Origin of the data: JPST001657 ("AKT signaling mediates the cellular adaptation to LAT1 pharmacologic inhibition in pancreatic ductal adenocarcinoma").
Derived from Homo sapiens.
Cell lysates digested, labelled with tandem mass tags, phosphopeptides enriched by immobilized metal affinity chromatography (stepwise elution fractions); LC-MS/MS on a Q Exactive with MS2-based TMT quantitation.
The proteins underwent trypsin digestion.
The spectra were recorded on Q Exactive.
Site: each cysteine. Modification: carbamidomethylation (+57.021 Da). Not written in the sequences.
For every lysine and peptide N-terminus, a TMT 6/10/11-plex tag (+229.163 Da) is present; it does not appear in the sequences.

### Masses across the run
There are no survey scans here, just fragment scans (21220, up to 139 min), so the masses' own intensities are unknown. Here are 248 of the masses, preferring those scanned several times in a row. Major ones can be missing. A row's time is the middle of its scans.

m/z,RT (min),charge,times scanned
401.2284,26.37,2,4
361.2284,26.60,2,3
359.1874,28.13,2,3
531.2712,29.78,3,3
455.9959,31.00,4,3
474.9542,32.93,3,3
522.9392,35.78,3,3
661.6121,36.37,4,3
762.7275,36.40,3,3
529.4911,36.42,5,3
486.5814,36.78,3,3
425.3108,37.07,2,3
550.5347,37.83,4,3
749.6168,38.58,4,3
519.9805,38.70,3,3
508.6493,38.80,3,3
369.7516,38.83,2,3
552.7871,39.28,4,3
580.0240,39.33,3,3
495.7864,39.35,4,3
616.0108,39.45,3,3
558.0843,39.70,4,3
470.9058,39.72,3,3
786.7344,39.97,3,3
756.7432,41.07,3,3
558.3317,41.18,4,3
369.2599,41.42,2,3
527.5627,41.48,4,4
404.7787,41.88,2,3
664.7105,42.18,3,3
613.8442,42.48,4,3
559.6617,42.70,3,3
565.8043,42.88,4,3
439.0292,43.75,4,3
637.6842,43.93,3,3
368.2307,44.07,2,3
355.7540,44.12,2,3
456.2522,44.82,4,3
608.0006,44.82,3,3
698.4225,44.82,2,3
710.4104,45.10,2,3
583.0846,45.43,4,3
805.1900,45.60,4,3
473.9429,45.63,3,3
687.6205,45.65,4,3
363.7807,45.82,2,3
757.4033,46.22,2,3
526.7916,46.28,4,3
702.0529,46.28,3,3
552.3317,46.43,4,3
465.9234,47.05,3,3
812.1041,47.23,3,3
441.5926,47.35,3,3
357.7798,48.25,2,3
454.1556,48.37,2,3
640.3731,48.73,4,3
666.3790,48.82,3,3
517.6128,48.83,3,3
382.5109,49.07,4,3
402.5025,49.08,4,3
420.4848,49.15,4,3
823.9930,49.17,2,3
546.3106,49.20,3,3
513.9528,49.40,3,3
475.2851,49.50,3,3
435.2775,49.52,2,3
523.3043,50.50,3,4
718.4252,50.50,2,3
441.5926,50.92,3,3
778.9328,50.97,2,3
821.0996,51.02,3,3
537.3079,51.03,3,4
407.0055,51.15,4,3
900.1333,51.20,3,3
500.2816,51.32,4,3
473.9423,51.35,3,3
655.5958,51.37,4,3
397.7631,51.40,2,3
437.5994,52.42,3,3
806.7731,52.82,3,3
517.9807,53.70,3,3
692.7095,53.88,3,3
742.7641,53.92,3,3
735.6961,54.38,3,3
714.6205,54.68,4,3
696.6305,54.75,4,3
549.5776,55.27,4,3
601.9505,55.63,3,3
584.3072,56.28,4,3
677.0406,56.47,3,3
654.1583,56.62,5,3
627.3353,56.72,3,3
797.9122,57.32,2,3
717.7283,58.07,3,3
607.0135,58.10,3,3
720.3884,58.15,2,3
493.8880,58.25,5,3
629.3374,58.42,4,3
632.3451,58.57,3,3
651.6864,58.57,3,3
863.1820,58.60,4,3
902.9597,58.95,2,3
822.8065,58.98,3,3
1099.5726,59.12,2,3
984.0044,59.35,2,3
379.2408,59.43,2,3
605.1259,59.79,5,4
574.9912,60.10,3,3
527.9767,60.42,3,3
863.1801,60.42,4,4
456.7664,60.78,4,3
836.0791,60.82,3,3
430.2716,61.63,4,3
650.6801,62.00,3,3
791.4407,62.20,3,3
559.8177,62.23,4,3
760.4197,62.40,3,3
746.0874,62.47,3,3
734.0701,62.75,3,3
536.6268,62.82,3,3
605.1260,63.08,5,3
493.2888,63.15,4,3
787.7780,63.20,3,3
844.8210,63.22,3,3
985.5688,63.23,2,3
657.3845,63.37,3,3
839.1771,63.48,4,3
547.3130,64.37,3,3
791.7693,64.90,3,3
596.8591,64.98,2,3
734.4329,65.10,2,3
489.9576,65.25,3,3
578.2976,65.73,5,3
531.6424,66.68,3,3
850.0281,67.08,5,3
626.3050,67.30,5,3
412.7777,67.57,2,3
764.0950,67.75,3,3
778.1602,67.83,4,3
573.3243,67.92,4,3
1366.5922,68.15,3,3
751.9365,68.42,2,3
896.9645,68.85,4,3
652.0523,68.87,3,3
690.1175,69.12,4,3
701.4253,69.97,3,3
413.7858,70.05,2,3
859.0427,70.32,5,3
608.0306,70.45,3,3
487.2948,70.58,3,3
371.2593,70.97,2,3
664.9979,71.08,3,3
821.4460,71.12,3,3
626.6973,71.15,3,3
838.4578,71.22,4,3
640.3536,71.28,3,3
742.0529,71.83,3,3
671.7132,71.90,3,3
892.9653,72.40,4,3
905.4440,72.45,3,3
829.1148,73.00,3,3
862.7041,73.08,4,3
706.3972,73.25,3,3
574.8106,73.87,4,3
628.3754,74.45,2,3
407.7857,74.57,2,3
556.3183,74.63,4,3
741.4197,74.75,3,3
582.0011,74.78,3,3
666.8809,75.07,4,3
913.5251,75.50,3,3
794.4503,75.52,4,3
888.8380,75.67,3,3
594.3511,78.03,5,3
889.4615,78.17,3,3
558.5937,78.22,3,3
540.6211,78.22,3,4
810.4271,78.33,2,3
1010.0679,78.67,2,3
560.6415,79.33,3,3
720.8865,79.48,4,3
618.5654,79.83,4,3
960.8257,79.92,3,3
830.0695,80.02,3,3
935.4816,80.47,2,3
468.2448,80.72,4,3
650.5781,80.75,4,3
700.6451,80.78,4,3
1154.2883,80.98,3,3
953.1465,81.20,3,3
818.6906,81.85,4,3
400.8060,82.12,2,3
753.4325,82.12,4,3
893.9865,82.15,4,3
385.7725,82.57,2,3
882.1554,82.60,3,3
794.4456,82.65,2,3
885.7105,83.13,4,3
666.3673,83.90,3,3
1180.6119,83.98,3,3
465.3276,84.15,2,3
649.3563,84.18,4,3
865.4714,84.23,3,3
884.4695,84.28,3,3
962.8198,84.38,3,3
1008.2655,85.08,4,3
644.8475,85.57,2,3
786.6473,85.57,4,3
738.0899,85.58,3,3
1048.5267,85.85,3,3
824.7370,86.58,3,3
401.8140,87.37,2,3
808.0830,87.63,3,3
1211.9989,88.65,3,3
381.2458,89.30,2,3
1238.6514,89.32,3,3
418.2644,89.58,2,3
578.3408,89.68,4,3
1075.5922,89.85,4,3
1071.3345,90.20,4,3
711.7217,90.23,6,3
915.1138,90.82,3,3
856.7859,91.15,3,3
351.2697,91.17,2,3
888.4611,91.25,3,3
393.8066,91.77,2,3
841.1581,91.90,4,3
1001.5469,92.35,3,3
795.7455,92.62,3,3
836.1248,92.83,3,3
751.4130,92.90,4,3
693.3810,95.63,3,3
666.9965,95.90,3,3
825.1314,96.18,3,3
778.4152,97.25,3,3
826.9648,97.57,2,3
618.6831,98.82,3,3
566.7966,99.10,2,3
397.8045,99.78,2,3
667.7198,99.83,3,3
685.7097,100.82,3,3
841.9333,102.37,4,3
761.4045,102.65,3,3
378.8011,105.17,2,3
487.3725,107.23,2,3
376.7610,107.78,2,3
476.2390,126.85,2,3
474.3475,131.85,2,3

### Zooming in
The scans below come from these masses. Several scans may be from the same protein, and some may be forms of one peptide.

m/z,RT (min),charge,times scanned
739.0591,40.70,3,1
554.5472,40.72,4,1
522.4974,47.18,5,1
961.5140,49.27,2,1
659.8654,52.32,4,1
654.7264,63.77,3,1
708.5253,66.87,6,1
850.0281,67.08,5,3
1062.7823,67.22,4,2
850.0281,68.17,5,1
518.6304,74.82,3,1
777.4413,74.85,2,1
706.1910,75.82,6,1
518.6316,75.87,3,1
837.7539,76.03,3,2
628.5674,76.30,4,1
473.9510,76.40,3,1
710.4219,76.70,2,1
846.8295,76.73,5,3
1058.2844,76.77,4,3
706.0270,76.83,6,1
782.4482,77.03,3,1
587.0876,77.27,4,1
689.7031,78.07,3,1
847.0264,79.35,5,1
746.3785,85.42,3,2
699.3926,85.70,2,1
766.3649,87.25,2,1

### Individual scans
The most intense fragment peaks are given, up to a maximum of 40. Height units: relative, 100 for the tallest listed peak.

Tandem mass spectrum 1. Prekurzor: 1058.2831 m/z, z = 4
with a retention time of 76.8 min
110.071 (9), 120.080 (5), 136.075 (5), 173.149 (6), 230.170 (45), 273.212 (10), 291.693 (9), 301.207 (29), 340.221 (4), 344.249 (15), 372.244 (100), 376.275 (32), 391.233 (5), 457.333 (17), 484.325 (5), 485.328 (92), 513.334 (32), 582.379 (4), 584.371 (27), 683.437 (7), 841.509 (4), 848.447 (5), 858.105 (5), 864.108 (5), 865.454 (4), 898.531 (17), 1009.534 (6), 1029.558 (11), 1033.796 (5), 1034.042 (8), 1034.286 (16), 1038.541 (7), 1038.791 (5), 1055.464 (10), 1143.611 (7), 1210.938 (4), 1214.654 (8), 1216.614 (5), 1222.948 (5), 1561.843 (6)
Proposed sequence: AAIPPPVYEEQDRPRS(+79.97)PTGPSNSFLANMGGTVAHK 0.60; else AAIPPPVYEEQDRPRSPTGPS(+79.97)NSFLANMGGTVAHK 0.10; else AAIPPPVYEEQDRPRSPTGPSNS(+79.97)FLANMGGTVAHK 0.10; else AAIPPPVYEEQDRPRSPT(+79.97)GPSNSFLANMGGTVAHK 0.10
The fragments leave the site open.
Protein: Splicing factor 45 (RBM17, Q96I25)
Annotated peaks (best match):
- 110.071: imm. H
- 120.080: imm. F
- 136.075: imm. Y
- 230.170: tag ion
- 273.212: a1
- 301.207: b1
- 344.249: a2
- 372.244: b2
- 376.275: y1
- 391.233: internal-PPPV
- 457.333: a3
- 485.328: b3
- 513.334: y2
- 582.379: b4
- 584.371: y3
- 683.437: y4
- 841.509: y6
- 848.447: b13^2+
- 898.531: y7
- 1033.796: prec-H3PO4^4+
- 1034.042: prec-H3PO4^4+ M+1
- 1034.286: prec-H3PO4^4+ M+2
- 1143.611: y9
- 1214.654: y10
- 1561.843: y13

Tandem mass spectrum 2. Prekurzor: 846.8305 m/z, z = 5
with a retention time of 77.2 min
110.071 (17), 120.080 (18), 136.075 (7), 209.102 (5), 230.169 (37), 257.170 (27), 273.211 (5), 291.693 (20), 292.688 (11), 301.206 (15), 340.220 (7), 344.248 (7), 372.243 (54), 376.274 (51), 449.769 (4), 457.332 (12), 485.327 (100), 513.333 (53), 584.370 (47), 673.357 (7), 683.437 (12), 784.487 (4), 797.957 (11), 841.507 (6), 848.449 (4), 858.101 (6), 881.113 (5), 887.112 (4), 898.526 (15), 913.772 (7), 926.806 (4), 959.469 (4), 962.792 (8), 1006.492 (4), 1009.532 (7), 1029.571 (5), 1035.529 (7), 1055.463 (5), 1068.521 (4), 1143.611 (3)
Proposed sequence: AAIPPPVYEEQDRPRS(+79.97)PTGPSNSFLANMGGTVAHK 0.55; else AAIPPPVYEEQDRPRSPTGPSNS(+79.97)FLANMGGTVAHK 0.10; else AAIPPPVYEEQDRPRSPTGPS(+79.97)NSFLANMGGTVAHK 0.10; else AAIPPPVYEEQDRPRSPT(+79.97)GPSNSFLANMGGTVAHK 0.10
The fragments leave the site open.
Protein: Splicing factor 45 (RBM17, Q96I25)
Annotated peaks (best match):
- 110.071: imm. H
- 120.080: imm. F
- 136.075: imm. Y
- 209.102: internal-AH
- 230.169: tag ion
- 257.170: y2^2+
- 273.211: a1
- 292.688: y3^2+
- 301.206: b1
- 344.248: a2
- 372.243: b2
- 376.274: y1
- 449.769: y7^2+
- 457.332: a3
- 485.327: b3
- 513.333: y2
- 584.370: y3
- 683.437: y4
- 784.487: y5
- 841.507: y6
- 848.449: b13^2+
- 898.526: y7
- 1029.571: y8
- 1143.611: y9

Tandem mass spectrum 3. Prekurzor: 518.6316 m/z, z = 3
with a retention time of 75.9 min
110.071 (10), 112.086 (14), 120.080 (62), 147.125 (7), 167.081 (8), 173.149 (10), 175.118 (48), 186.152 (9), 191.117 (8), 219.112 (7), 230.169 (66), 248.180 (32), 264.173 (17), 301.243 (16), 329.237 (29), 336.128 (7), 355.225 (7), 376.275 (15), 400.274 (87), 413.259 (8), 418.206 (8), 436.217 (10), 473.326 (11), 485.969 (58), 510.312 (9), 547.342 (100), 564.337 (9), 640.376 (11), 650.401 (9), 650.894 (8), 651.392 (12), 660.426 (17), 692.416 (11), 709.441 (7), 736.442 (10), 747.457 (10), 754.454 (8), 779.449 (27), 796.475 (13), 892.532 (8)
Proposed sequence: VAFISLS(+79.97)PVRR 0.99
Protein: Ubinuclein-2 (UBN2, Q6ZU65)
Annotated peaks:
- 112.086: imm. R-NH3
- 120.080: imm. F
- 175.118: y1
- 191.117: internal-AF-CO
- 219.112: internal-AF
- 230.169: tag ion
- 264.173: y4^2+
- 301.243: a1
- 329.237: b1
- 355.225: y6-H3PO4^2+
- 400.274: b2
- 413.259: y3-NH3
- 485.969: prec-H3PO4^3+
- 510.312: y4-NH3
- 547.342: b3
- 564.337: y10-H3PO4^2+
- 660.426: b4
- 709.441: y6-H3PO4
- 747.457: b5
- 796.475: y7-H3PO4

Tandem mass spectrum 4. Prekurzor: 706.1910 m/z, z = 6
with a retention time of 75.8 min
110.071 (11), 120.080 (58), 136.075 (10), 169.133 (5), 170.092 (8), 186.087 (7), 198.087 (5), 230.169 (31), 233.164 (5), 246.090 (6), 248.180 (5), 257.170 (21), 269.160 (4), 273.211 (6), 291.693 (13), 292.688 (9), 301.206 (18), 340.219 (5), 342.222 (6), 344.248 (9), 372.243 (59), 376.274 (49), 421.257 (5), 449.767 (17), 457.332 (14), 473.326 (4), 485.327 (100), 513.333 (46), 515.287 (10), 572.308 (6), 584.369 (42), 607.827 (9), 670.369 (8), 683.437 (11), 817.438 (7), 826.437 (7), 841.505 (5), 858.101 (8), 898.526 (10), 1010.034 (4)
Proposed sequence: AAIPPPVYEEQDRPRS(+79.97)PTGPSNSFLANMGGTVAHK picked at isotope +2 0.35; else AAIPPPVYEEQDRPRS(+79.97)PTGPSN(+0.98)SFLANMGGTVAHK picked at isotope +1 0.15; else AAIPPPVYEEQDRPRSPTGPSNS(+79.97)FLANMGGTVAHK picked at isotope +2 0.10; else AAIPPPVYEEQDRPRSPTGPS(+79.97)NSFLANMGGTVAHK picked at isotope +2 0.10
Protein: Splicing factor 45 (RBM17, Q96I25), if the peptide is right
Annotated peaks (best match):
- 110.071: imm. H
- 120.080: imm. F
- 136.075: imm. Y
- 186.087: internal-AN
- 230.169: tag ion
- 246.090: internal-NM
- 257.170: y2^2+
- 273.211: a1
- 292.688: y3^2+
- 301.206: b1
- 342.222: y4^2+
- 344.248: a2
- 372.243: b2
- 376.274: y1
- 421.257: y6^2+
- 449.767: y7^2+
- 457.332: a3
- 485.327: b3
- 513.333: y2
- 515.287: y8^2+
- 572.308: y9^2+
- 584.369: y3
- 607.827: y10^2+
- 683.437: y4
- 841.505: y6
- 898.526: y7

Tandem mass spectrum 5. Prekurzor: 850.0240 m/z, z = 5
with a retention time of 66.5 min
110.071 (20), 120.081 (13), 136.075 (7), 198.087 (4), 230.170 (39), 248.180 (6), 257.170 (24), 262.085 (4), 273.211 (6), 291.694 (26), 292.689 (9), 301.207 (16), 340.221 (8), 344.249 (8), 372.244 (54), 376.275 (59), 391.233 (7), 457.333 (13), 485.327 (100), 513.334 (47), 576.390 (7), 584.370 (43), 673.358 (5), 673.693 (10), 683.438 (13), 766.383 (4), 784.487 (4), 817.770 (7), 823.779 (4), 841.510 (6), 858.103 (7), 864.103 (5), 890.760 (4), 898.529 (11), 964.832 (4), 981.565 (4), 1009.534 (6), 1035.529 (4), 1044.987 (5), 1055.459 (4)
Proposed sequence: AAIPPPVYEEQDRPRS(+79.97)PTGPSNSFLANM(+15.99)GGTVAHK 0.70; else AAIPPPVYEEQDRPRSPTGPSNS(+79.97)FLANM(+15.99)GGTVAHK 0.05
The fragments leave the site open.
Protein: Splicing factor 45 (RBM17, Q96I25), if the peptide is right
Annotated peaks (best match):
- 110.071: imm. H
- 120.081: imm. F
- 136.075: imm. Y
- 230.170: tag ion
- 257.170: y2^2+
- 262.085: internal-NM(+15.99)
- 273.211: a1
- 292.689: y3^2+
- 301.207: b1
- 344.249: a2
- 372.244: b2
- 376.275: y1
- 391.233: internal-PPPV
- 457.333: a3
- 485.327: b3
- 513.334: y2
- 584.370: y3
- 683.438: y4
- 784.487: y5
- 841.510: y6
- 898.529: y7
- 981.565: y8-CH4SO
- 1009.534: b16-H3PO4^2+

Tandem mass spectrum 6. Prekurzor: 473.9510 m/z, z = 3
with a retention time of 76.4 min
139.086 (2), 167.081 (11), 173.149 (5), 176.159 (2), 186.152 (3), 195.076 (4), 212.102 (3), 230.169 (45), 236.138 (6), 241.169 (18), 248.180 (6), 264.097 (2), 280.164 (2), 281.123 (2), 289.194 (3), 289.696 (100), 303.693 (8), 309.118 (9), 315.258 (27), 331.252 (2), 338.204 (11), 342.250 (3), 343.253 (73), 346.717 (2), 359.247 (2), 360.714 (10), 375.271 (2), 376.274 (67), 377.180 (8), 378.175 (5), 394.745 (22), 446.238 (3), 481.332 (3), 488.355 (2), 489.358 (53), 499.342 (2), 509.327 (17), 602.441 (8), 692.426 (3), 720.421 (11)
Proposed sequence: IPS(+79.97)PNILK 0.99
Protein: Zinc finger protein 318 (ZNF318, Q5VUA4)
Annotated peaks:
- 212.102: internal-PN
- 230.169: tag ion
- 315.258: a1
- 343.253: b1
- 359.247: y1-NH3
- 376.274: y1
- 489.358: y2
- 509.327: b3-H3PO4
- 602.441: y3
- 720.421: b5-H3PO4

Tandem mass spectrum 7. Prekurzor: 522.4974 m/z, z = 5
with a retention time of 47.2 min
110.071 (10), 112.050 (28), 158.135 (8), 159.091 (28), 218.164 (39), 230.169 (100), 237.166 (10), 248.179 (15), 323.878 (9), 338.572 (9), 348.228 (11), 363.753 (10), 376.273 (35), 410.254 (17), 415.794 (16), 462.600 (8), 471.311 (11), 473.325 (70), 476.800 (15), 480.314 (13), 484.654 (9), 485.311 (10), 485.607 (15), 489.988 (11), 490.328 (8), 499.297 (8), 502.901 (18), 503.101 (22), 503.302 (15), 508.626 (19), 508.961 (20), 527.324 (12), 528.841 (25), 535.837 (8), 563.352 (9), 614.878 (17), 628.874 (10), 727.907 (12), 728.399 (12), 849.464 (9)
Proposed sequence: KRPETWES(+79.97)PEKPK 0.99
Protein: Zinc finger protein 318 (ZNF318, Q5VUA4)
Annotated peaks:
- 159.091: imm. W
- 230.169: tag ion
- 237.166: y2^2+
- 323.878: b4^3+
- 363.753: b2-NH3^2+
- 376.273: y1
- 415.794: y3^2+
- 462.600: b7^3+
- 471.311: y4-H2O^2+
- 473.325: y2
- 476.800: b4-NH3^2+
- 480.314: y4^2+
- 485.311: b4^2+
- 502.901: prec-H3PO4^5+
- 503.101: prec-H3PO4^5+ M+1
- 503.302: prec-H3PO4^5+ M+2
- 527.324: b5-NH3^2+
- 528.841: y5^2+
- 535.837: b5^2+
- 563.352: y6-H3PO4^2+
- 628.874: b6^2+
- 727.907: b8-H3PO4^2+

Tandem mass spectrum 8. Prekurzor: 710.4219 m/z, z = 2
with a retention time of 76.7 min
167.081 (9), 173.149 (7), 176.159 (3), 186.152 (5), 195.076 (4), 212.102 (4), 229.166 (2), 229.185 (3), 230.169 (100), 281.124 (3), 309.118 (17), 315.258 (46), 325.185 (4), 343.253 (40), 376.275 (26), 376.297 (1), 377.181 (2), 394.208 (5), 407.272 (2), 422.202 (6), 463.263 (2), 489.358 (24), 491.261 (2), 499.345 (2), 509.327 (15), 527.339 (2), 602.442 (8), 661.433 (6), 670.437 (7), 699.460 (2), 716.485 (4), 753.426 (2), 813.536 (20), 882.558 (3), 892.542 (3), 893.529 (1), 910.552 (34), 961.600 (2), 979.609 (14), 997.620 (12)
Same neutral mass as scan 6, at another charge and at about the same time. The peaks in common include that scan's b1, y1, y2 and y3.
Proposed sequence: IPS(+79.97)PNILK 0.99
Protein: Zinc finger protein 318 (ZNF318, Q5VUA4)
Annotated peaks:
- 212.102: internal-PN
- 230.169: tag ion
- 315.258: a1
- 325.185: internal-PNI
- 343.253: b1
- 376.275: y1
- 407.272: y5^2+
- 489.358: y2
- 509.327: b3-H3PO4
- 602.442: y3
- 661.433: prec-H3PO4^2+
- 699.460: y4-NH3
- 716.485: y4
- 813.536: y5
- 882.558: y6-H3PO4
- 979.609: y7-H3PO4

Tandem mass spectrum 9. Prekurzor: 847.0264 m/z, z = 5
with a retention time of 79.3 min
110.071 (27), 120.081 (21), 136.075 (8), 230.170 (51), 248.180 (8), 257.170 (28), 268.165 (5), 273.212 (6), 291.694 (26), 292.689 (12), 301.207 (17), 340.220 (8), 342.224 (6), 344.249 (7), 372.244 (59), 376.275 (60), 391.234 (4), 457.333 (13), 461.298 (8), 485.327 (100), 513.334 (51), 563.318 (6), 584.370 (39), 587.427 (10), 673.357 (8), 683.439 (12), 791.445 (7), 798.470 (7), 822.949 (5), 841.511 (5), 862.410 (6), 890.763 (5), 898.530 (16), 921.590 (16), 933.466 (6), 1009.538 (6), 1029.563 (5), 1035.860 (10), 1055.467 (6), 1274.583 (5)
Proposed sequence: AAIPPPVYEEQDRPRS(+79.97)PTGPSNSFLANMGGTVAHK picked at isotope +1 0.60; else AAIPPPVYEEQDRPRSPTGPSNS(+79.97)FLANMGGTVAHK picked at isotope +1 0.05; else AAIPPPVYEEQDRPRSPTGPS(+79.97)NSFLANMGGTVAHK picked at isotope +1 0.05; else AAIPPPVY(+79.97)EEQDRPRSPTGPSNSFLANMGGTVAHK picked at isotope +1 0.05
The fragments leave the site open.
Protein: Splicing factor 45 (RBM17, Q96I25), if the peptide is right
Annotated peaks (best match):
- 110.071: imm. H
- 120.081: imm. F
- 136.075: imm. Y
- 230.170: tag ion
- 257.170: y2^2+
- 273.212: a1
- 292.689: y3^2+
- 301.207: b1
- 342.224: y4^2+
- 344.249: a2
- 372.244: b2
- 376.275: y1
- 391.234: internal-PPPV
- 457.333: a3
- 485.327: b3
- 513.334: y2
- 584.370: y3
- 683.439: y4
- 841.511: y6
- 898.530: y7
- 1029.563: y8

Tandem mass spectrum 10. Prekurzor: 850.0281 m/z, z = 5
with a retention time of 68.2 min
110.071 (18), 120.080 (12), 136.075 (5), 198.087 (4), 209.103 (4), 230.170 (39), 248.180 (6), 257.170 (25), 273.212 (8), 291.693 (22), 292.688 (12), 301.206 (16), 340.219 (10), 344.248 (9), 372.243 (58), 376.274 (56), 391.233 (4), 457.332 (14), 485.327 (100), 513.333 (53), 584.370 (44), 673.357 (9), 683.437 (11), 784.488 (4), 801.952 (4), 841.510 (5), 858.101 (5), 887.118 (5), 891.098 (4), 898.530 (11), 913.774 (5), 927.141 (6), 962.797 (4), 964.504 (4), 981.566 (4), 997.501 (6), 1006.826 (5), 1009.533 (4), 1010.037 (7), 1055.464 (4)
Proposed sequence: AAIPPPVYEEQDRPRS(+79.97)PTGPSNSFLANM(+15.99)GGTVAHK 0.70; else AAIPPPVYEEQDRPRSPTGPSNS(+79.97)FLANM(+15.99)GGTVAHK 0.05; else AAIPPPVYEEQDRPRSPTGPS(+79.97)NSFLANM(+15.99)GGTVAHK 0.05
The fragments leave the site open.
Protein: Splicing factor 45 (RBM17, Q96I25), if the peptide is right
Annotated peaks (best match):
- 110.071: imm. H
- 120.080: imm. F
- 136.075: imm. Y
- 209.103: internal-AH
- 230.170: tag ion
- 257.170: y2^2+
- 273.212: a1
- 292.688: y3^2+
- 301.206: b1
- 344.248: a2
- 372.243: b2
- 376.274: y1
- 391.233: internal-PPPV
- 457.332: a3
- 485.327: b3
- 513.333: y2
- 584.370: y3
- 683.437: y4
- 784.488: y5
- 841.510: y6
- 898.530: y7
- 981.566: y8-CH4SO
- 1009.533: b16-H3PO4^2+
- 1010.037: b16-H3PO4^2+ M+1

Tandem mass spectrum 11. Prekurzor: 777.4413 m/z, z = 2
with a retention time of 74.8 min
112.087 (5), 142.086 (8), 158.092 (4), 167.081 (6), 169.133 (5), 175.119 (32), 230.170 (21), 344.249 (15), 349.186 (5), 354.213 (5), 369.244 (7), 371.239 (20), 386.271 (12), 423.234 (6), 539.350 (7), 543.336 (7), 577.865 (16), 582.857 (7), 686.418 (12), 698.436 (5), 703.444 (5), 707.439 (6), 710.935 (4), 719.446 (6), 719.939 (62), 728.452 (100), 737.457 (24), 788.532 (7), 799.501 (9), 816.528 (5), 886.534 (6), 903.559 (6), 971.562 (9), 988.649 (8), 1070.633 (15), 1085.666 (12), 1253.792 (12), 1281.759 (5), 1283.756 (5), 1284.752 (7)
Proposed sequence: RVAFISLS(+79.97)PVR 0.99
Protein: Ubinuclein-2 (UBN2, Q6ZU65)
Annotated peaks:
- 112.087: imm. R-NH3
- 158.092: y1-NH3
- 175.119: y1
- 230.170: tag ion
- 354.213: y3-NH3
- 371.239: y3
- 386.271: b1
- 539.350: b3-NH3
- 543.336: b8-H3PO4^2+
- 686.418: b4-NH3
- 703.444: b4
- 728.452: prec-H3PO4^2+
- 788.532: a5
- 799.501: b5-NH3
- 816.528: b5
- 886.534: b6-NH3
- 903.559: b6
- 971.562: y9-H3PO4
- 1070.633: y10-H3PO4
- 1085.666: b8-H3PO4

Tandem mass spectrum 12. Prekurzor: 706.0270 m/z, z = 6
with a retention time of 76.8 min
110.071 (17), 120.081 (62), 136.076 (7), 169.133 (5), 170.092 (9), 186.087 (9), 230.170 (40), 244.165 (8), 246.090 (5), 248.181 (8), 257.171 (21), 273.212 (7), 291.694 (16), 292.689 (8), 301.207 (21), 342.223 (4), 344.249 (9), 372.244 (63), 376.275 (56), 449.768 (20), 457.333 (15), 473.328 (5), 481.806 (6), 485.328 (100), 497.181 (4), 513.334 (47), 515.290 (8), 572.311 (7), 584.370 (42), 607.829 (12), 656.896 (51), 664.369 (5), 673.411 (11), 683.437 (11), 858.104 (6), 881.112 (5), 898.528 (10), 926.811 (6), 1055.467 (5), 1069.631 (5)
Proposed sequence: AAIPPPVYEEQDRPRS(+79.97)PTGPSNSFLANMGGTVAHK picked at isotope +1 0.40; else AAIPPPVY(+79.97)EEQDRPRSPTGPSNSFLANMGGTVAHK picked at isotope +1 0.15; else AAIPPPVYEEQDRPRSPTGPS(+79.97)NSFLANMGGTVAHK picked at isotope +1 0.10; else AAIPPPVYEEQDRPRSPTGPSNS(+79.97)FLANMGGTVAHK picked at isotope +1 0.10
The fragments leave the site open.
Protein: Splicing factor 45 (RBM17, Q96I25), if the peptide is right
Annotated peaks (best match):
- 110.071: imm. H
- 120.081: imm. F
- 136.076: imm. Y
- 186.087: internal-AN
- 230.170: tag ion
- 246.090: internal-NM
- 257.171: y2^2+
- 273.212: a1
- 292.689: y3^2+
- 301.207: b1
- 342.223: y4^2+
- 344.249: a2
- 372.244: b2
- 376.275: y1
- 449.768: y7^2+
- 457.333: a3
- 485.328: b3
- 513.334: y2
- 515.290: y8^2+
- 572.311: y9^2+
- 584.370: y3
- 607.829: y10^2+
- 664.369: y11^2+
- 683.437: y4
- 898.528: y7

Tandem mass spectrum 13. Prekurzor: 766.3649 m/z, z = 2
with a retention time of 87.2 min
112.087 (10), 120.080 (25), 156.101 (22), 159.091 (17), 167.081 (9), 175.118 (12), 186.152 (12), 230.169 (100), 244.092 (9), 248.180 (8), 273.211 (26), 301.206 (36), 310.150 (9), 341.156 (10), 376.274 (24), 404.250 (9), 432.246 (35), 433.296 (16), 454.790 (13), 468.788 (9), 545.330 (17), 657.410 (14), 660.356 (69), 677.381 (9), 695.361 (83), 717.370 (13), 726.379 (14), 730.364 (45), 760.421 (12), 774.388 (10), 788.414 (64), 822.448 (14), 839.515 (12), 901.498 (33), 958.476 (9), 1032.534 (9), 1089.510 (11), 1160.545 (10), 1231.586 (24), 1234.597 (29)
Proposed sequence: AMLDQLMGT(+79.97)SR 0.50; else AMLDQLMGTS(+79.97)R 0.50
The fragments leave the site open.
Protein: Putative RNA-binding protein Luc7-like 2 (LUC7L2, Q9Y383)
Annotated peaks (best match):
- 112.087: imm. R-NH3
- 175.118: y1
- 230.169: tag ion
- 273.211: a1
- 301.206: b1
- 404.250: a2
- 432.246: b2
- 545.330: b3
- 660.356: b4
- 717.370: prec-H3PO4^2+
- 760.421: a5
- 774.388: y7-H3PO4
- 788.414: b5
- 901.498: b6
- 1032.534: b7

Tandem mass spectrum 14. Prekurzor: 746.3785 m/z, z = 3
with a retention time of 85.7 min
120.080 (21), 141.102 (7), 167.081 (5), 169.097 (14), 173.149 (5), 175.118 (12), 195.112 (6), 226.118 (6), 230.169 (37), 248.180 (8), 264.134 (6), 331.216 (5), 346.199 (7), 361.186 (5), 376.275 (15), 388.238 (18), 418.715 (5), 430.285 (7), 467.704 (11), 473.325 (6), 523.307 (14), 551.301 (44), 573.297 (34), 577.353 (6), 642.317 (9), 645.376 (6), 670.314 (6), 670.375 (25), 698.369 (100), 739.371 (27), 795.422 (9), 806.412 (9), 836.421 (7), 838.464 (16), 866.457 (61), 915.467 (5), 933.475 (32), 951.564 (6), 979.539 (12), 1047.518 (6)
Proposed sequence: GTYFPAILNPPPS(+79.97)PATER 0.98
Protein: Low-density lipoprotein receptor-related protein 6 (LRP6, O75581)
Annotated peaks:
- 120.080: imm. F
- 141.102: internal-PA-CO
- 169.097: internal-PA
- 175.118: y1
- 195.112: internal-PP
- 230.169: tag ion
- 388.238: b2
- 418.715: y8-H3PO4^2+
- 467.704: y8^2+
- 523.307: a3
- 551.301: b3
- 573.297: y5
- 642.317: y6-H3PO4
- 670.375: a4
- 698.369: b4
- 739.371: y7-H3PO4
- 795.422: b5
- 836.421: y8-H3PO4
- 838.464: a6
- 866.457: b6
- 933.475: y9-H3PO4
- 979.539: b7
- 1047.518: y10-H3PO4

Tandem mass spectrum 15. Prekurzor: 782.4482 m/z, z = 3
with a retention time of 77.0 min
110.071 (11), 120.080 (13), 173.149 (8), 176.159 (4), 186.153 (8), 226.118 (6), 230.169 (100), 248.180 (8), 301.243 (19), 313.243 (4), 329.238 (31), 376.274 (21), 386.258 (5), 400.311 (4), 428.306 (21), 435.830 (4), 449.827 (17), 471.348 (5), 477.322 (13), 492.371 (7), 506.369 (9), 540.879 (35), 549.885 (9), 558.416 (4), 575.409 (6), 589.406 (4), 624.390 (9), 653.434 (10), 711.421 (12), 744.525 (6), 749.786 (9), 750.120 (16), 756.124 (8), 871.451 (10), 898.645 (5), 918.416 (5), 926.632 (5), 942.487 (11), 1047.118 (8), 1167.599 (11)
Proposed sequence: VVIKLS(+79.97)PQACSFTK 0.99
Protein: Zinc finger protein 318 (ZNF318, Q5VUA4)
Annotated peaks:
- 120.080: imm. F
- 226.118: internal-PQ
- 230.169: tag ion
- 301.243: a1
- 329.238: b1
- 376.274: y1
- 400.311: a2
- 428.306: b2
- 449.827: b4^2+
- 471.348: internal-IK
- 477.322: y2
- 506.369: b5^2+
- 540.879: b6-H3PO4^2+
- 589.406: b7-H3PO4^2+
- 624.390: y3
- 653.434: b8-H3PO4^2+
- 711.421: y4
- 749.786: prec-H3PO4^3+
- 750.120: prec-H3PO4^3+ M+1
- 871.451: y5
- 898.645: b4
- 942.487: y6
- 1167.599: y8

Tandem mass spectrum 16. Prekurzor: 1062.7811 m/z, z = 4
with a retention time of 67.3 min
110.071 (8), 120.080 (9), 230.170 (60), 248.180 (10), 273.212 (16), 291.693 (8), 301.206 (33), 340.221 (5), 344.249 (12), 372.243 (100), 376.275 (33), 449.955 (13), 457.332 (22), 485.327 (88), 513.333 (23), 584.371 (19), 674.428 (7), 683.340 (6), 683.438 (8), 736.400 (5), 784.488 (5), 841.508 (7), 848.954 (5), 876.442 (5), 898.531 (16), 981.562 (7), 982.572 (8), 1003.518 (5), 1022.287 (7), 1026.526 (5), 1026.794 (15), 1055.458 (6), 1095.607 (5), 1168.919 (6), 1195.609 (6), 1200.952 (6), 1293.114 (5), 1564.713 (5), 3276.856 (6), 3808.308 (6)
Proposed sequence: AAIPPPVYEEQDRPRS(+79.97)PTGPSNSFLANM(+15.99)GGTVAHK picked at isotope +2 0.45; else AAIPPPVYEEQDRPRSPTGPSNS(+79.97)FLANM(+15.99)GGTVAHK picked at isotope +2 0.10; else AAIPPPVYEEQDRPRSPTGPS(+79.97)NSFLANM(+15.99)GGTVAHK picked at isotope +2 0.10; else AAIPPPVYEEQDRPRSPT(+79.97)GPSNSFLANM(+15.99)GGTVAHK picked at isotope +2 0.05
The fragments leave the site open.
Protein: Splicing factor 45 (RBM17, Q96I25), if the peptide is right
Annotated peaks (best match):
- 110.071: imm. H
- 120.080: imm. F
- 230.170: tag ion
- 273.212: a1
- 301.206: b1
- 344.249: a2
- 372.243: b2
- 376.275: y1
- 457.332: a3
- 485.327: b3
- 513.333: y2
- 584.371: y3
- 683.340: internal-PPPVYE
- 683.438: y4
- 784.488: y5
- 841.508: y6
- 898.531: y7
- 981.562: y8-CH4SO
- 982.572: y8-CH4SO M+1
- 1095.607: y9-CH4SO

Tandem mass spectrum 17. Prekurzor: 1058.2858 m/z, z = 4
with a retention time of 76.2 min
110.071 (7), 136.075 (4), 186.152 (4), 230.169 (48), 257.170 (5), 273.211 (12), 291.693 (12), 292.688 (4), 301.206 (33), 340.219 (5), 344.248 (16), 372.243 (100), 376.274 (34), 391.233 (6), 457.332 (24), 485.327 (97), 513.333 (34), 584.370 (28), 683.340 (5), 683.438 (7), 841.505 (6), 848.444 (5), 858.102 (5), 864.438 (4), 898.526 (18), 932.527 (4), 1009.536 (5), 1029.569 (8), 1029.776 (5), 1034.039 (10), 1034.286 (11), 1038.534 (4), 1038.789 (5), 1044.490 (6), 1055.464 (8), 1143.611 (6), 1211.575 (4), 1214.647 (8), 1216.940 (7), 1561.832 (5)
Proposed sequence: AAIPPPVYEEQDRPRS(+79.97)PTGPSNSFLANMGGTVAHK 0.75; else AAIPPPVYEEQDRPRSPTGPS(+79.97)NSFLANMGGTVAHK 0.05
The fragments leave the site open.
Protein: Splicing factor 45 (RBM17, Q96I25), if the peptide is right
Annotated peaks (best match):
- 110.071: imm. H
- 136.075: imm. Y
- 230.169: tag ion
- 257.170: y2^2+
- 273.211: a1
- 292.688: y3^2+
- 301.206: b1
- 344.248: a2
- 372.243: b2
- 376.274: y1
- 391.233: internal-PPPV
- 457.332: a3
- 485.327: b3
- 513.333: y2
- 584.370: y3
- 683.340: internal-PPPVYE
- 683.438: y4
- 841.505: y6
- 848.444: b13^2+
- 898.526: y7
- 1029.569: y8
- 1143.611: y9
- 1214.647: y10
- 1561.832: y13

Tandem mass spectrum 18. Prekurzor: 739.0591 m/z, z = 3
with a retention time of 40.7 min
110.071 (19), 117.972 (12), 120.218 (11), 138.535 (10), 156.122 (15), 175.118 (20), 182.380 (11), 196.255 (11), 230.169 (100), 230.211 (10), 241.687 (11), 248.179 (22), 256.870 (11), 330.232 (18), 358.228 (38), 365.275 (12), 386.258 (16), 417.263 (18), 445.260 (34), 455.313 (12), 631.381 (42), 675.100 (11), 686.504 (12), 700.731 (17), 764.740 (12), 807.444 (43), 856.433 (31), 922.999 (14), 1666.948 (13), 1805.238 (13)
Proposed sequence: QSPGSTS(+79.97)PKPPHTLSR 0.65; else QSPGS(+79.97)TSPKPPHTLSR 0.15
The fragments leave the site open.
Protein: Ribosomal RNA-processing protein 8 (RRP8, O43159)
Annotated peaks (best match):
- 110.071: imm. H
- 175.118: y1
- 230.169: tag ion
- 330.232: a1
- 358.228: b1
- 417.263: a2
- 445.260: b2
- 455.313: internal-PK
- 631.381: y9^2+
- 807.444: y7
- 856.433: b7-H3PO4

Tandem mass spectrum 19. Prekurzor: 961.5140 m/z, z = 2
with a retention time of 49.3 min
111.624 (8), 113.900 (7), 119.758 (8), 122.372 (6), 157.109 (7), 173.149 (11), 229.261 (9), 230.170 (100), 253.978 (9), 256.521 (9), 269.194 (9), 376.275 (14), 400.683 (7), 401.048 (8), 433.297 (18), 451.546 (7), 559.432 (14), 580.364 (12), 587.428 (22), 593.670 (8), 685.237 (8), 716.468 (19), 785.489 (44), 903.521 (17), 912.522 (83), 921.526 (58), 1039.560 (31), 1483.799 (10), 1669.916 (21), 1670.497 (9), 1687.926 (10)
Proposed sequence: KES(+79.97)PTSSSFGK 0.99
Protein: Zinc finger protein 318 (ZNF318, Q5VUA4)
Annotated peaks:
- 230.170: tag ion
- 376.275: y1
- 433.297: y2
- 559.432: a1
- 580.364: y3
- 587.428: b1
- 716.468: b2
- 785.489: b3-H3PO4
- 912.522: prec-H3PO4^2+
- 1039.560: y8

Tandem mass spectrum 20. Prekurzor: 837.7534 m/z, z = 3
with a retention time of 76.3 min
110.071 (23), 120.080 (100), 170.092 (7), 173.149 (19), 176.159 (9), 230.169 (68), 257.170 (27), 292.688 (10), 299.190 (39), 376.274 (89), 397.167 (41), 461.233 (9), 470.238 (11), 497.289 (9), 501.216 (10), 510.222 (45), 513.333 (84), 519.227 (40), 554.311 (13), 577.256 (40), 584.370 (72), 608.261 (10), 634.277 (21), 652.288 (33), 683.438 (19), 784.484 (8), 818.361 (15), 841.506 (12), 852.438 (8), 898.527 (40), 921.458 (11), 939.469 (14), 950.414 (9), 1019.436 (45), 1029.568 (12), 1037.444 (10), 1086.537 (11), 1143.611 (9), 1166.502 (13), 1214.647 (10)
Proposed sequence: S(+79.97)PTGPSNSFLANMGGTVAHK 0.99
Protein: Splicing factor 45 (RBM17, Q96I25)
Annotated peaks:
- 110.071: imm. H
- 120.080: imm. F
- 230.169: tag ion
- 257.170: y2^2+
- 292.688: y3^2+
- 376.274: y1
- 397.167: b1
- 497.289: b3-H3PO4
- 513.333: y2
- 554.311: b4-H3PO4
- 577.256: b3-H2O
- 584.370: y3
- 634.277: b4-H2O
- 652.288: b4
- 683.438: y4
- 784.484: y5
- 818.361: b6-H2O
- 841.506: y6
- 852.438: b7-H3PO4
- 898.527: y7
- 939.469: b8-H3PO4
- 950.414: b7
- 1019.436: b8-H2O
- 1029.568: y8
- 1037.444: b8
- 1086.537: b9-H3PO4
- 1143.611: y9
- 1166.502: b9-H2O
- 1214.647: y10

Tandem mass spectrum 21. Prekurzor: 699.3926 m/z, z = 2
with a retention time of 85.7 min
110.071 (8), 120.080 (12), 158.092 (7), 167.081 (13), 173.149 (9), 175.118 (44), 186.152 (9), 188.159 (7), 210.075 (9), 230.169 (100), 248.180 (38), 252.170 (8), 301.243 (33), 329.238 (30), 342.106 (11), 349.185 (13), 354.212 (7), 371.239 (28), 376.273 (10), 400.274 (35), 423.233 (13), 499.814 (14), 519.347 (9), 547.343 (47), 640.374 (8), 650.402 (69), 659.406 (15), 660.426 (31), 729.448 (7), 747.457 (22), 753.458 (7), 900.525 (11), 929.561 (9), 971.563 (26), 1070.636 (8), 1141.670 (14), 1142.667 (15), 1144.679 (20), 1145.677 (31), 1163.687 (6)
Relative to scan 11, the neutral mass is about 156.10 Da lighter. The peaks in common include that scan's y1 and y3. Shifted by that mass: scan 11's b4 to 547.343 (b3 here), b5 to 660.426 (b4 here), b6 to 747.457 (b5 here).
Proposed sequence: VAFISLS(+79.97)PVR 0.98
Protein: Ubinuclein-2 (UBN2, Q6ZU65)
Annotated peaks:
- 120.080: imm. F
- 158.092: y1-NH3
- 175.118: y1
- 230.169: tag ion
- 301.243: a1
- 329.238: b1
- 354.212: y3-NH3
- 371.239: y3
- 400.274: b2
- 519.347: a3
- 547.343: b3
- 640.374: y6-H3PO4
- 650.402: prec-H3PO4^2+
- 660.426: b4
- 729.448: b5-H2O
- 747.457: b5
- 753.458: y7-H3PO4
- 900.525: y8-H3PO4
- 929.561: b7-H3PO4
- 971.563: y9-H3PO4

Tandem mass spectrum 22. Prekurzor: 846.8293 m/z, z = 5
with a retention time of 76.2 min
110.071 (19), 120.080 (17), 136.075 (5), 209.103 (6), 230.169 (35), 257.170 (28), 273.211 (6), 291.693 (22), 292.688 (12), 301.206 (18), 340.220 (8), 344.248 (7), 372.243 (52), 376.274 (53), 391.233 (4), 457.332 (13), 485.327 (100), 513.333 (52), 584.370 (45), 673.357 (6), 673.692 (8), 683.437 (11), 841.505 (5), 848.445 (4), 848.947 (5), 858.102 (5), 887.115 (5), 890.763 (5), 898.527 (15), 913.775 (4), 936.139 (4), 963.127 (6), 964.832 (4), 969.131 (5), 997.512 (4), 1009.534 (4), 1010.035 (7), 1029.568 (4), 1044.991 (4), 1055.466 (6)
Relative to scan 20, this peptide measures about 1718.87 Da heavier. The peaks in common include scan 20's y2, y2^2+, y3, y3^2+, y4, y6, y7 and y8.
Proposed sequence: AAIPPPVYEEQDRPRS(+79.97)PTGPSNSFLANMGGTVAHK 0.75; else AAIPPPVYEEQDRPRSPTGPSNS(+79.97)FLANMGGTVAHK 0.05; else AAIPPPVYEEQDRPRSPTGPS(+79.97)NSFLANMGGTVAHK 0.05
The fragments leave the site open.
Protein: Splicing factor 45 (RBM17, Q96I25)
Annotated peaks (best match):
- 110.071: imm. H
- 120.080: imm. F
- 136.075: imm. Y
- 209.103: internal-AH
- 230.169: tag ion
- 257.170: y2^2+
- 273.211: a1
- 292.688: y3^2+
- 301.206: b1
- 344.248: a2
- 372.243: b2
- 376.274: y1
- 391.233: internal-PPPV
- 457.332: a3
- 485.327: b3
- 513.333: y2
- 584.370: y3
- 683.437: y4
- 841.505: y6
- 848.445: b13^2+
- 848.947: b13^2+ M+1
- 898.527: y7
- 1029.568: y8

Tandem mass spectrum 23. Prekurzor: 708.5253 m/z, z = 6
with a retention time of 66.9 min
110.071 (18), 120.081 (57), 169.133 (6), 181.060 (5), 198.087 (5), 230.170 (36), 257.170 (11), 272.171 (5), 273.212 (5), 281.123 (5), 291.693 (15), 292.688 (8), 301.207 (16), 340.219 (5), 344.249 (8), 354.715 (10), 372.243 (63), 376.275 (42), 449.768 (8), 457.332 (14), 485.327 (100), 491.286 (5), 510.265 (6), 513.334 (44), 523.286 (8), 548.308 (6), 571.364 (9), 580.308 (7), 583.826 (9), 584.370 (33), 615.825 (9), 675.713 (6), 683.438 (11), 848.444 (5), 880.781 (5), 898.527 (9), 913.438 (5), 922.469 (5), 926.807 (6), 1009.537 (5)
Relative to scan 20, this peptide measures about 1734.87 Da heavier. Recurring here: scan 20's y1, y2, y2^2+, y3, y3^2+, y4 and y7.
Proposed sequence: AAIPPPVYEEQDRPRS(+79.97)PTGPSNSFLANM(+15.99)GGTVAHK 0.65; else AAIPPPVYEEQDRPRSPTGPSNS(+79.97)FLANM(+15.99)GGTVAHK 0.05; else AAIPPPVYEEQDRPRSPTGPS(+79.97)NSFLANM(+15.99)GGTVAHK 0.05; else AAIPPPVYEEQDRPRSPT(+79.97)GPSNSFLANM(+15.99)GGTVAHK 0.05
The fragments leave the site open.
Protein: Splicing factor 45 (RBM17, Q96I25)
Annotated peaks (best match):
- 110.071: imm. H
- 120.081: imm. F
- 230.170: tag ion
- 257.170: y2^2+
- 273.212: a1
- 292.688: y3^2+
- 301.207: b1
- 344.249: a2
- 372.243: b2
- 376.275: y1
- 449.768: y7^2+
- 457.332: a3
- 485.327: b3
- 491.286: y8-CH4SO^2+
- 513.334: y2
- 523.286: y8^2+
- 548.308: y9-CH4SO^2+
- 580.308: y9^2+
- 583.826: y10-CH4SO^2+
- 584.370: y3
- 615.825: y10^2+
- 683.438: y4
- 848.444: b13^2+
- 898.527: y7
- 1009.537: b16-H3PO4^2+

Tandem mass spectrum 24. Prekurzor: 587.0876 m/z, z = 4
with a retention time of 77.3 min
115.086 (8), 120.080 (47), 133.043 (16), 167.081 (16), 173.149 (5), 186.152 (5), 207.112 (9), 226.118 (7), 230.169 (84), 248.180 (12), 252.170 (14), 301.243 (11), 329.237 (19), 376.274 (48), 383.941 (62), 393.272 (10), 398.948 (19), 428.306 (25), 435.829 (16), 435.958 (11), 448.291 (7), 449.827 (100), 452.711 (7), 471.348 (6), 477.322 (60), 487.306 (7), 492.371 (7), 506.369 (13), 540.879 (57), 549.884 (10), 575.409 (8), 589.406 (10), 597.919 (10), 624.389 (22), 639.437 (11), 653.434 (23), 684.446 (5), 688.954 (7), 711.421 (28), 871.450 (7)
The same neutral mass as scan 15, at another charge and at about the same time. Recurring here: scan 15's b2, b4^2+, b5^2+, y1, y2, y3, y4 and y5.
Proposed sequence: VVIKLS(+79.97)PQACSFTK 0.99
Protein: Zinc finger protein 318 (ZNF318, Q5VUA4)
Annotated peaks:
- 120.080: imm. F
- 133.043: imm. C(cam)
- 226.118: internal-PQ
- 230.169: tag ion
- 301.243: a1
- 329.237: b1
- 376.274: y1
- 428.306: b2
- 449.827: b4^2+
- 471.348: internal-IK
- 477.322: y2
- 506.369: b5^2+
- 540.879: b6-H3PO4^2+
- 589.406: b7-H3PO4^2+
- 624.389: y3
- 653.434: b8-H3PO4^2+
- 688.954: b9-H3PO4^2+
- 711.421: y4
- 871.450: y5

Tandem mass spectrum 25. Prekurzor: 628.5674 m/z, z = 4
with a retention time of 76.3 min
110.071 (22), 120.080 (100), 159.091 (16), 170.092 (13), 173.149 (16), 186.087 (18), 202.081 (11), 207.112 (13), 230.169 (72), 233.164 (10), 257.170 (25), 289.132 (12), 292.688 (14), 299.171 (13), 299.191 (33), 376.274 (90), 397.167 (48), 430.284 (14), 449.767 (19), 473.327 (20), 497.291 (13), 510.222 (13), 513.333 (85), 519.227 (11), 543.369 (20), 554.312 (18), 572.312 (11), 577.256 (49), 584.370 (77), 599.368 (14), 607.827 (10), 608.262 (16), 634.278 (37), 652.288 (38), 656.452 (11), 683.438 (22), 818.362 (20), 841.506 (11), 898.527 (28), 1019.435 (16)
Same neutral mass as scan 20, in a different charge state and at about the same time. Shared peaks include that scan's y1, y2, y2^2+, y3, y3^2+, y4, y6 and y7.
Proposed sequence: S(+79.97)PTGPSNSFLANMGGTVAHK 0.99
Protein: Splicing factor 45 (RBM17, Q96I25)
Annotated peaks:
- 110.071: imm. H
- 120.080: imm. F
- 186.087: internal-AN
- 202.081: internal-SN
- 230.169: tag ion
- 257.170: y2^2+
- 292.688: y3^2+
- 299.171: internal-LAN
- 376.274: y1
- 397.167: b1
- 449.767: y7^2+
- 497.291: b3-H3PO4
- 513.333: y2
- 554.312: b4-H3PO4
- 572.312: y9^2+
- 577.256: b3-H2O
- 584.370: y3
- 607.827: y10^2+
- 634.278: b4-H2O
- 652.288: b4
- 683.438: y4
- 818.362: b6-H2O
- 841.506: y6
- 898.527: y7
- 1019.435: b8-H2O

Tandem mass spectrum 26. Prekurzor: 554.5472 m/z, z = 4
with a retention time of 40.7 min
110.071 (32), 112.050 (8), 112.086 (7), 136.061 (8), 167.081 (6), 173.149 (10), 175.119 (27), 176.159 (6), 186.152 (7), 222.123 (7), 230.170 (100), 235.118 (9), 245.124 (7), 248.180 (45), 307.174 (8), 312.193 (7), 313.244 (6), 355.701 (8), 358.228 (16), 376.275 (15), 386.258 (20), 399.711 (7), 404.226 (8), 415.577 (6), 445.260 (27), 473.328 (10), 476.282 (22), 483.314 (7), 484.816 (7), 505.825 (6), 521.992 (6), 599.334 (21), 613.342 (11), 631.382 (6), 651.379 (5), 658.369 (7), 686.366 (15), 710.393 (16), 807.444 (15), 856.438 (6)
Proposed sequence: QSPGSTS(+79.97)PKPPHTLSR 0.85; else QSPGST(+79.97)SPKPPHTLSR 0.10
The fragments leave the site open.
Protein: Ribosomal RNA-processing protein 8 (RRP8, O43159)
Annotated peaks (best match):
- 110.071: imm. H
- 112.086: imm. R-NH3
- 175.119: y1
- 230.170: tag ion
- 235.118: internal-PH
- 245.124: y2-NH3
- 307.174: y5^2+
- 355.701: y6^2+
- 358.228: b1
- 404.226: y7^2+
- 445.260: b2
- 476.282: y4
- 599.334: b4
- 613.342: y5
- 631.382: y9^2+
- 658.369: a5
- 686.366: b5
- 710.393: y6
- 807.444: y7
- 856.438: b7-H3PO4

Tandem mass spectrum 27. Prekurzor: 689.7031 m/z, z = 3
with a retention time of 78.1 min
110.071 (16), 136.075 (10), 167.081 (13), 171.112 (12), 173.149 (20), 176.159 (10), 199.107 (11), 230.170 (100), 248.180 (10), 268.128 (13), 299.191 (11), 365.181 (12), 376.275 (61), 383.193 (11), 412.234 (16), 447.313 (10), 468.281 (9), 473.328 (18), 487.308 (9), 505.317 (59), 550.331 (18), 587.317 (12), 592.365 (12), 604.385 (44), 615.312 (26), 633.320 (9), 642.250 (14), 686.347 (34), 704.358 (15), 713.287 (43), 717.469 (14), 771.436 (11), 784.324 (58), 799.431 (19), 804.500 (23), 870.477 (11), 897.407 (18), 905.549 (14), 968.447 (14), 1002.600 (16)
Proposed sequence: S(+79.97)MGGAAIAPPTSLVEK 0.99
Protein: Splicing factor 45 (RBM17, Q96I25)
Annotated peaks:
- 171.112: internal-PT-CO
- 199.107: internal-PT
- 230.170: tag ion
- 376.275: y1
- 383.193: internal-PPTS
- 487.308: y2-H2O
- 505.317: y2
- 550.331: y8^2+
- 604.385: y3
- 615.312: b5-H3PO4
- 642.250: b4
- 686.347: b6-H3PO4
- 713.287: b5
- 717.469: y4
- 784.324: b6
- 799.431: b7-H3PO4
- 804.500: y5
- 870.477: b8-H3PO4
- 897.407: b7
- 905.549: y6
- 968.447: b8
- 1002.600: y7

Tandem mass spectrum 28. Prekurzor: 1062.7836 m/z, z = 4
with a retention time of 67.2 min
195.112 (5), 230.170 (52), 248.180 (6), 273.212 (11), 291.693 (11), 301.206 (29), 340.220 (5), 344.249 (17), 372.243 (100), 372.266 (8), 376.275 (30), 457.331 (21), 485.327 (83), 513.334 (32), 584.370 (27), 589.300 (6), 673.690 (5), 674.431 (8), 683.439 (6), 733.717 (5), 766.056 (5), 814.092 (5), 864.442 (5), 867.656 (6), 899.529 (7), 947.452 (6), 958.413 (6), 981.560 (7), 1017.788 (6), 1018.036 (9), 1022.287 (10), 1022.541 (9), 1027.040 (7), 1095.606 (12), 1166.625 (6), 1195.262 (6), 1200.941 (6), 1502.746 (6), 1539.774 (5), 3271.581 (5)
Proposed sequence: AAIPPPVYEEQDRPRS(+79.97)PTGPSNSFLANM(+15.99)GGTVAHK picked at isotope +2 0.30; else AAIPPPVYEEQDRPRSPTGPSNSFLANM(+15.99)GGT(+79.97)VAHK picked at isotope +2 0.05; else AAIPPPVYEEQDRPRSPTGPSNS(+79.97)FLANM(+15.99)GGTVAHK picked at isotope +2 0.05; else AAIPPPVYEEQDRPRSPTGPS(+79.97)NSFLANM(+15.99)GGTVAHK picked at isotope +2 0.05
The fragments leave the site open.
Protein: Splicing factor 45 (RBM17, Q96I25), if the peptide is right
Annotated peaks (best match):
- 195.112: internal-PP
- 230.170: tag ion
- 273.212: a1
- 301.206: b1
- 344.249: a2
- 372.243: b2
- 376.275: y1
- 457.331: a3
- 485.327: b3
- 513.334: y2
- 584.370: y3
- 683.439: y4
- 981.560: y8-CH4SO
- 1095.606: y9-CH4SO
- 1539.774: b12

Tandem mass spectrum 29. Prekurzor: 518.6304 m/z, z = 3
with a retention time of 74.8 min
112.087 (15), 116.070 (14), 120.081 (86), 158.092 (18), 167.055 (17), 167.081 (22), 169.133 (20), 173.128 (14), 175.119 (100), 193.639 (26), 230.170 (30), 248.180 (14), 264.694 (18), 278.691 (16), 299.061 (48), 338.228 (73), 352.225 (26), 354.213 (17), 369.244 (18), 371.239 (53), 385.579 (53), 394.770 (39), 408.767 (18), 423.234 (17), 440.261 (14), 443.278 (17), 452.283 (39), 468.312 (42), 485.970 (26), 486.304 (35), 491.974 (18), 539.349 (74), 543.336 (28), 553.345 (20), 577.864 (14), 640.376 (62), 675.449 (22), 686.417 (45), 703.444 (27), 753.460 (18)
The same neutral mass as scan 11, at another charge and at about the same time. Shared peaks include that scan's b4, y1 and y3.
Proposed sequence: RVAFISLS(+79.97)PVR 0.99
Protein: Ubinuclein-2 (UBN2, Q6ZU65)
Annotated peaks:
- 112.087: imm. R-NH3
- 120.081: imm. F
- 158.092: y1-NH3
- 175.119: y1
- 193.639: b1^2+
- 230.170: tag ion
- 278.691: b3^2+
- 352.225: b4^2+
- 354.213: y3-NH3
- 371.239: y3
- 408.767: b5^2+
- 440.261: y4-H3PO4
- 443.278: b6-H2O^2+
- 452.283: b6^2+
- 468.312: b2-NH3
- 485.970: prec-H3PO4^3+
- 486.304: prec-H3PO4^3+ M+1
- 539.349: b3-NH3
- 543.336: b8-H3PO4^2+
- 553.345: y5-H3PO4
- 640.376: y6-H3PO4
- 675.449: a4
- 686.417: b4-NH3
- 703.444: b4
- 753.460: y7-H3PO4

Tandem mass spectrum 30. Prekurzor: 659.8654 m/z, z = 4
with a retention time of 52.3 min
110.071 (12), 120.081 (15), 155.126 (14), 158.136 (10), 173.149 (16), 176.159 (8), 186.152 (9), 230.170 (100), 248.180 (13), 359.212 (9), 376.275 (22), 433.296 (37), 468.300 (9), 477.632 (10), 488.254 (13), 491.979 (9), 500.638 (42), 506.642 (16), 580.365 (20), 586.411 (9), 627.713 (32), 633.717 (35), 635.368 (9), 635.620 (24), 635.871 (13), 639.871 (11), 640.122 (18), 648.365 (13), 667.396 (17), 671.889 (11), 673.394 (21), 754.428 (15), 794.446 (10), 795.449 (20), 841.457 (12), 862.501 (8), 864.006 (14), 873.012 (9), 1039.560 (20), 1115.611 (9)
Relative to scan 19, the neutral mass is about 714.42 Da heavier. Shared peaks include that scan's y1, y2, y3 and y8.
Proposed sequence: EEVKKES(+79.97)PTSSSFGK 0.98
Protein: Zinc finger protein 318 (ZNF318, Q5VUA4)
Annotated peaks:
- 120.081: imm. F
- 230.170: tag ion
- 359.212: b1
- 376.275: y1
- 433.296: y2
- 477.632: b6^3+
- 488.254: b2
- 580.365: y3
- 635.368: prec-H3PO4^4+
- 635.620: prec-H3PO4^4+ M+1
- 635.871: prec-H3PO4^4+ M+2
- 667.396: y4
- 754.428: y5
- 841.457: y6
- 1039.560: y8

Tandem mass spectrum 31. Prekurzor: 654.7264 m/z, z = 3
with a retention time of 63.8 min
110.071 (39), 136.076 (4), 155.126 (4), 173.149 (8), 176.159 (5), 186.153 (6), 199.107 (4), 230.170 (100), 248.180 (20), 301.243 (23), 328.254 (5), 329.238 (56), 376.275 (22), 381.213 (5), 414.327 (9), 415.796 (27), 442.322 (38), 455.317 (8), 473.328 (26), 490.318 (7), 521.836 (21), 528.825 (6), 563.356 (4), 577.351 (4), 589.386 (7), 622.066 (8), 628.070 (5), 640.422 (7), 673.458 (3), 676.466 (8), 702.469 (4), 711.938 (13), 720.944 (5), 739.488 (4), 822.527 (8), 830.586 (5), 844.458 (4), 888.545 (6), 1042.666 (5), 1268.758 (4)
Proposed sequence: VIPTVT(+79.97)PDKPK 0.99
Protein: Zinc finger protein 318 (ZNF318, Q5VUA4)
Annotated peaks:
- 199.107: internal-PT
- 230.170: tag ion
- 301.243: a1
- 329.238: b1
- 376.275: y1
- 414.327: a2
- 415.796: y3^2+
- 442.322: b2
- 455.317: y2-H2O
- 473.328: y2
- 521.836: y5^2+
- 563.356: y6-H3PO4^2+
- 622.066: prec-H3PO4^3+
- 640.422: b4
- 711.938: y9-H3PO4^2+
- 739.488: b5
- 822.527: b6-H3PO4
- 830.586: y3
- 1042.666: y5

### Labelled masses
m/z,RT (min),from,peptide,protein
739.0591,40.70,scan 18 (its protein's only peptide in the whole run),QSPGSTS(+79.97)PKPPHTLSR (site uncertain),RRP8 (rests on one peptide)
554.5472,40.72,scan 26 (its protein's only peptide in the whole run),QSPGSTS(+79.97)PKPPHTLSR (site uncertain),RRP8 (rests on one peptide)
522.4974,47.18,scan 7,KRPETWES(+79.97)PEKPK,ZNF318
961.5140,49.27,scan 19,KES(+79.97)PTSSSFGK,ZNF318
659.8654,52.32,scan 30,EEVKKES(+79.97)PTSSSFGK,ZNF318
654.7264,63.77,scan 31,VIPTVT(+79.97)PDKPK,ZNF318
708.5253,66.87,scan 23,AAIPPPVYEEQDRPRS(+79.97)PTGPSNSFLANM(+15.99)GGTVAHK (site uncertain),RBM17
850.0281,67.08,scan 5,AAIPPPVYEEQDRPRS(+79.97)PTGPSNSFLANM(+15.99)GGTVAHK (uncertain),"RBM17, if the peptide is right"
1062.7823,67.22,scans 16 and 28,AAIPPPVYEEQDRPRS(+79.97)PTGPSNSFLANM(+15.99)GGTVAHK picked at isotope +2 (only a guess),"RBM17, if the peptide is right"
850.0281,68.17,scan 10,AAIPPPVYEEQDRPRS(+79.97)PTGPSNSFLANM(+15.99)GGTVAHK (uncertain),"RBM17, if the peptide is right"
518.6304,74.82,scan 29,RVAFISLS(+79.97)PVR,UBN2
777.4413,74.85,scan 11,RVAFISLS(+79.97)PVR,UBN2
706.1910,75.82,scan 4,AAIPPPVYEEQDRPRS(+79.97)PTGPSNSFLANMGGTVAHK picked at isotope +2 (only a guess),"RBM17, if the peptide is right"
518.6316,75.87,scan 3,VAFISLS(+79.97)PVRR,UBN2
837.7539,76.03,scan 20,S(+79.97)PTGPSNSFLANMGGTVAHK,RBM17
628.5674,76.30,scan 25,S(+79.97)PTGPSNSFLANMGGTVAHK,RBM17
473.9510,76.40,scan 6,IPS(+79.97)PNILK,ZNF318
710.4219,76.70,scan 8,IPS(+79.97)PNILK,ZNF318
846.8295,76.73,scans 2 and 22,AAIPPPVYEEQDRPRS(+79.97)PTGPSNSFLANMGGTVAHK (site uncertain),RBM17
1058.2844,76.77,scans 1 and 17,AAIPPPVYEEQDRPRS(+79.97)PTGPSNSFLANMGGTVAHK (uncertain),"RBM17, if the peptide is right"
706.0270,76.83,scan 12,AAIPPPVYEEQDRPRS(+79.97)PTGPSNSFLANMGGTVAHK picked at isotope +1 (only a guess),"RBM17, if the peptide is right"
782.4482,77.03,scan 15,VVIKLS(+79.97)PQACSFTK,ZNF318
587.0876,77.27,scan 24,VVIKLS(+79.97)PQACSFTK,ZNF318
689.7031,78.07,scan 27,S(+79.97)MGGAAIAPPTSLVEK,RBM17
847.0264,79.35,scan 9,AAIPPPVYEEQDRPRS(+79.97)PTGPSNSFLANMGGTVAHK picked at isotope +1 (uncertain),"RBM17, if the peptide is right"
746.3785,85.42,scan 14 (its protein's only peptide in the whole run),GTYFPAILNPPPS(+79.97)PATER,LRP6 (rests on one peptide)
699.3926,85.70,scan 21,VAFISLS(+79.97)PVR,UBN2
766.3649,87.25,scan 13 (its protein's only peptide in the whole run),AMLDQLMGT(+79.97)SR (site uncertain),LUC7L2 (rests on one peptide)

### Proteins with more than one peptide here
- Scans 1, 2, 20, 22, 23, 25 and 27: 3 peptides of Splicing factor 45 (RBM17, Q96I25). These scans cover residues 169-184 and 207-241 of its 401 residues. Scans 4, 5, 9, 10, 12, 16, 17 and 28 may belong here too.
- Scans 3, 11, 21 and 29: 3 peptides of Ubinuclein-2 (UBN2, Q6ZU65). These scans cover residues 6-17 of its 1347 residues.
- Scans 6, 7, 8, 15, 19, 24, 30 and 31: 6 peptides of Zinc finger protein 318 (ZNF318, Q5VUA4). These scans cover residues 837-847, 1261-1275, 1851-1864, 1964-1976 and 2099-2106 of its 2279 residues.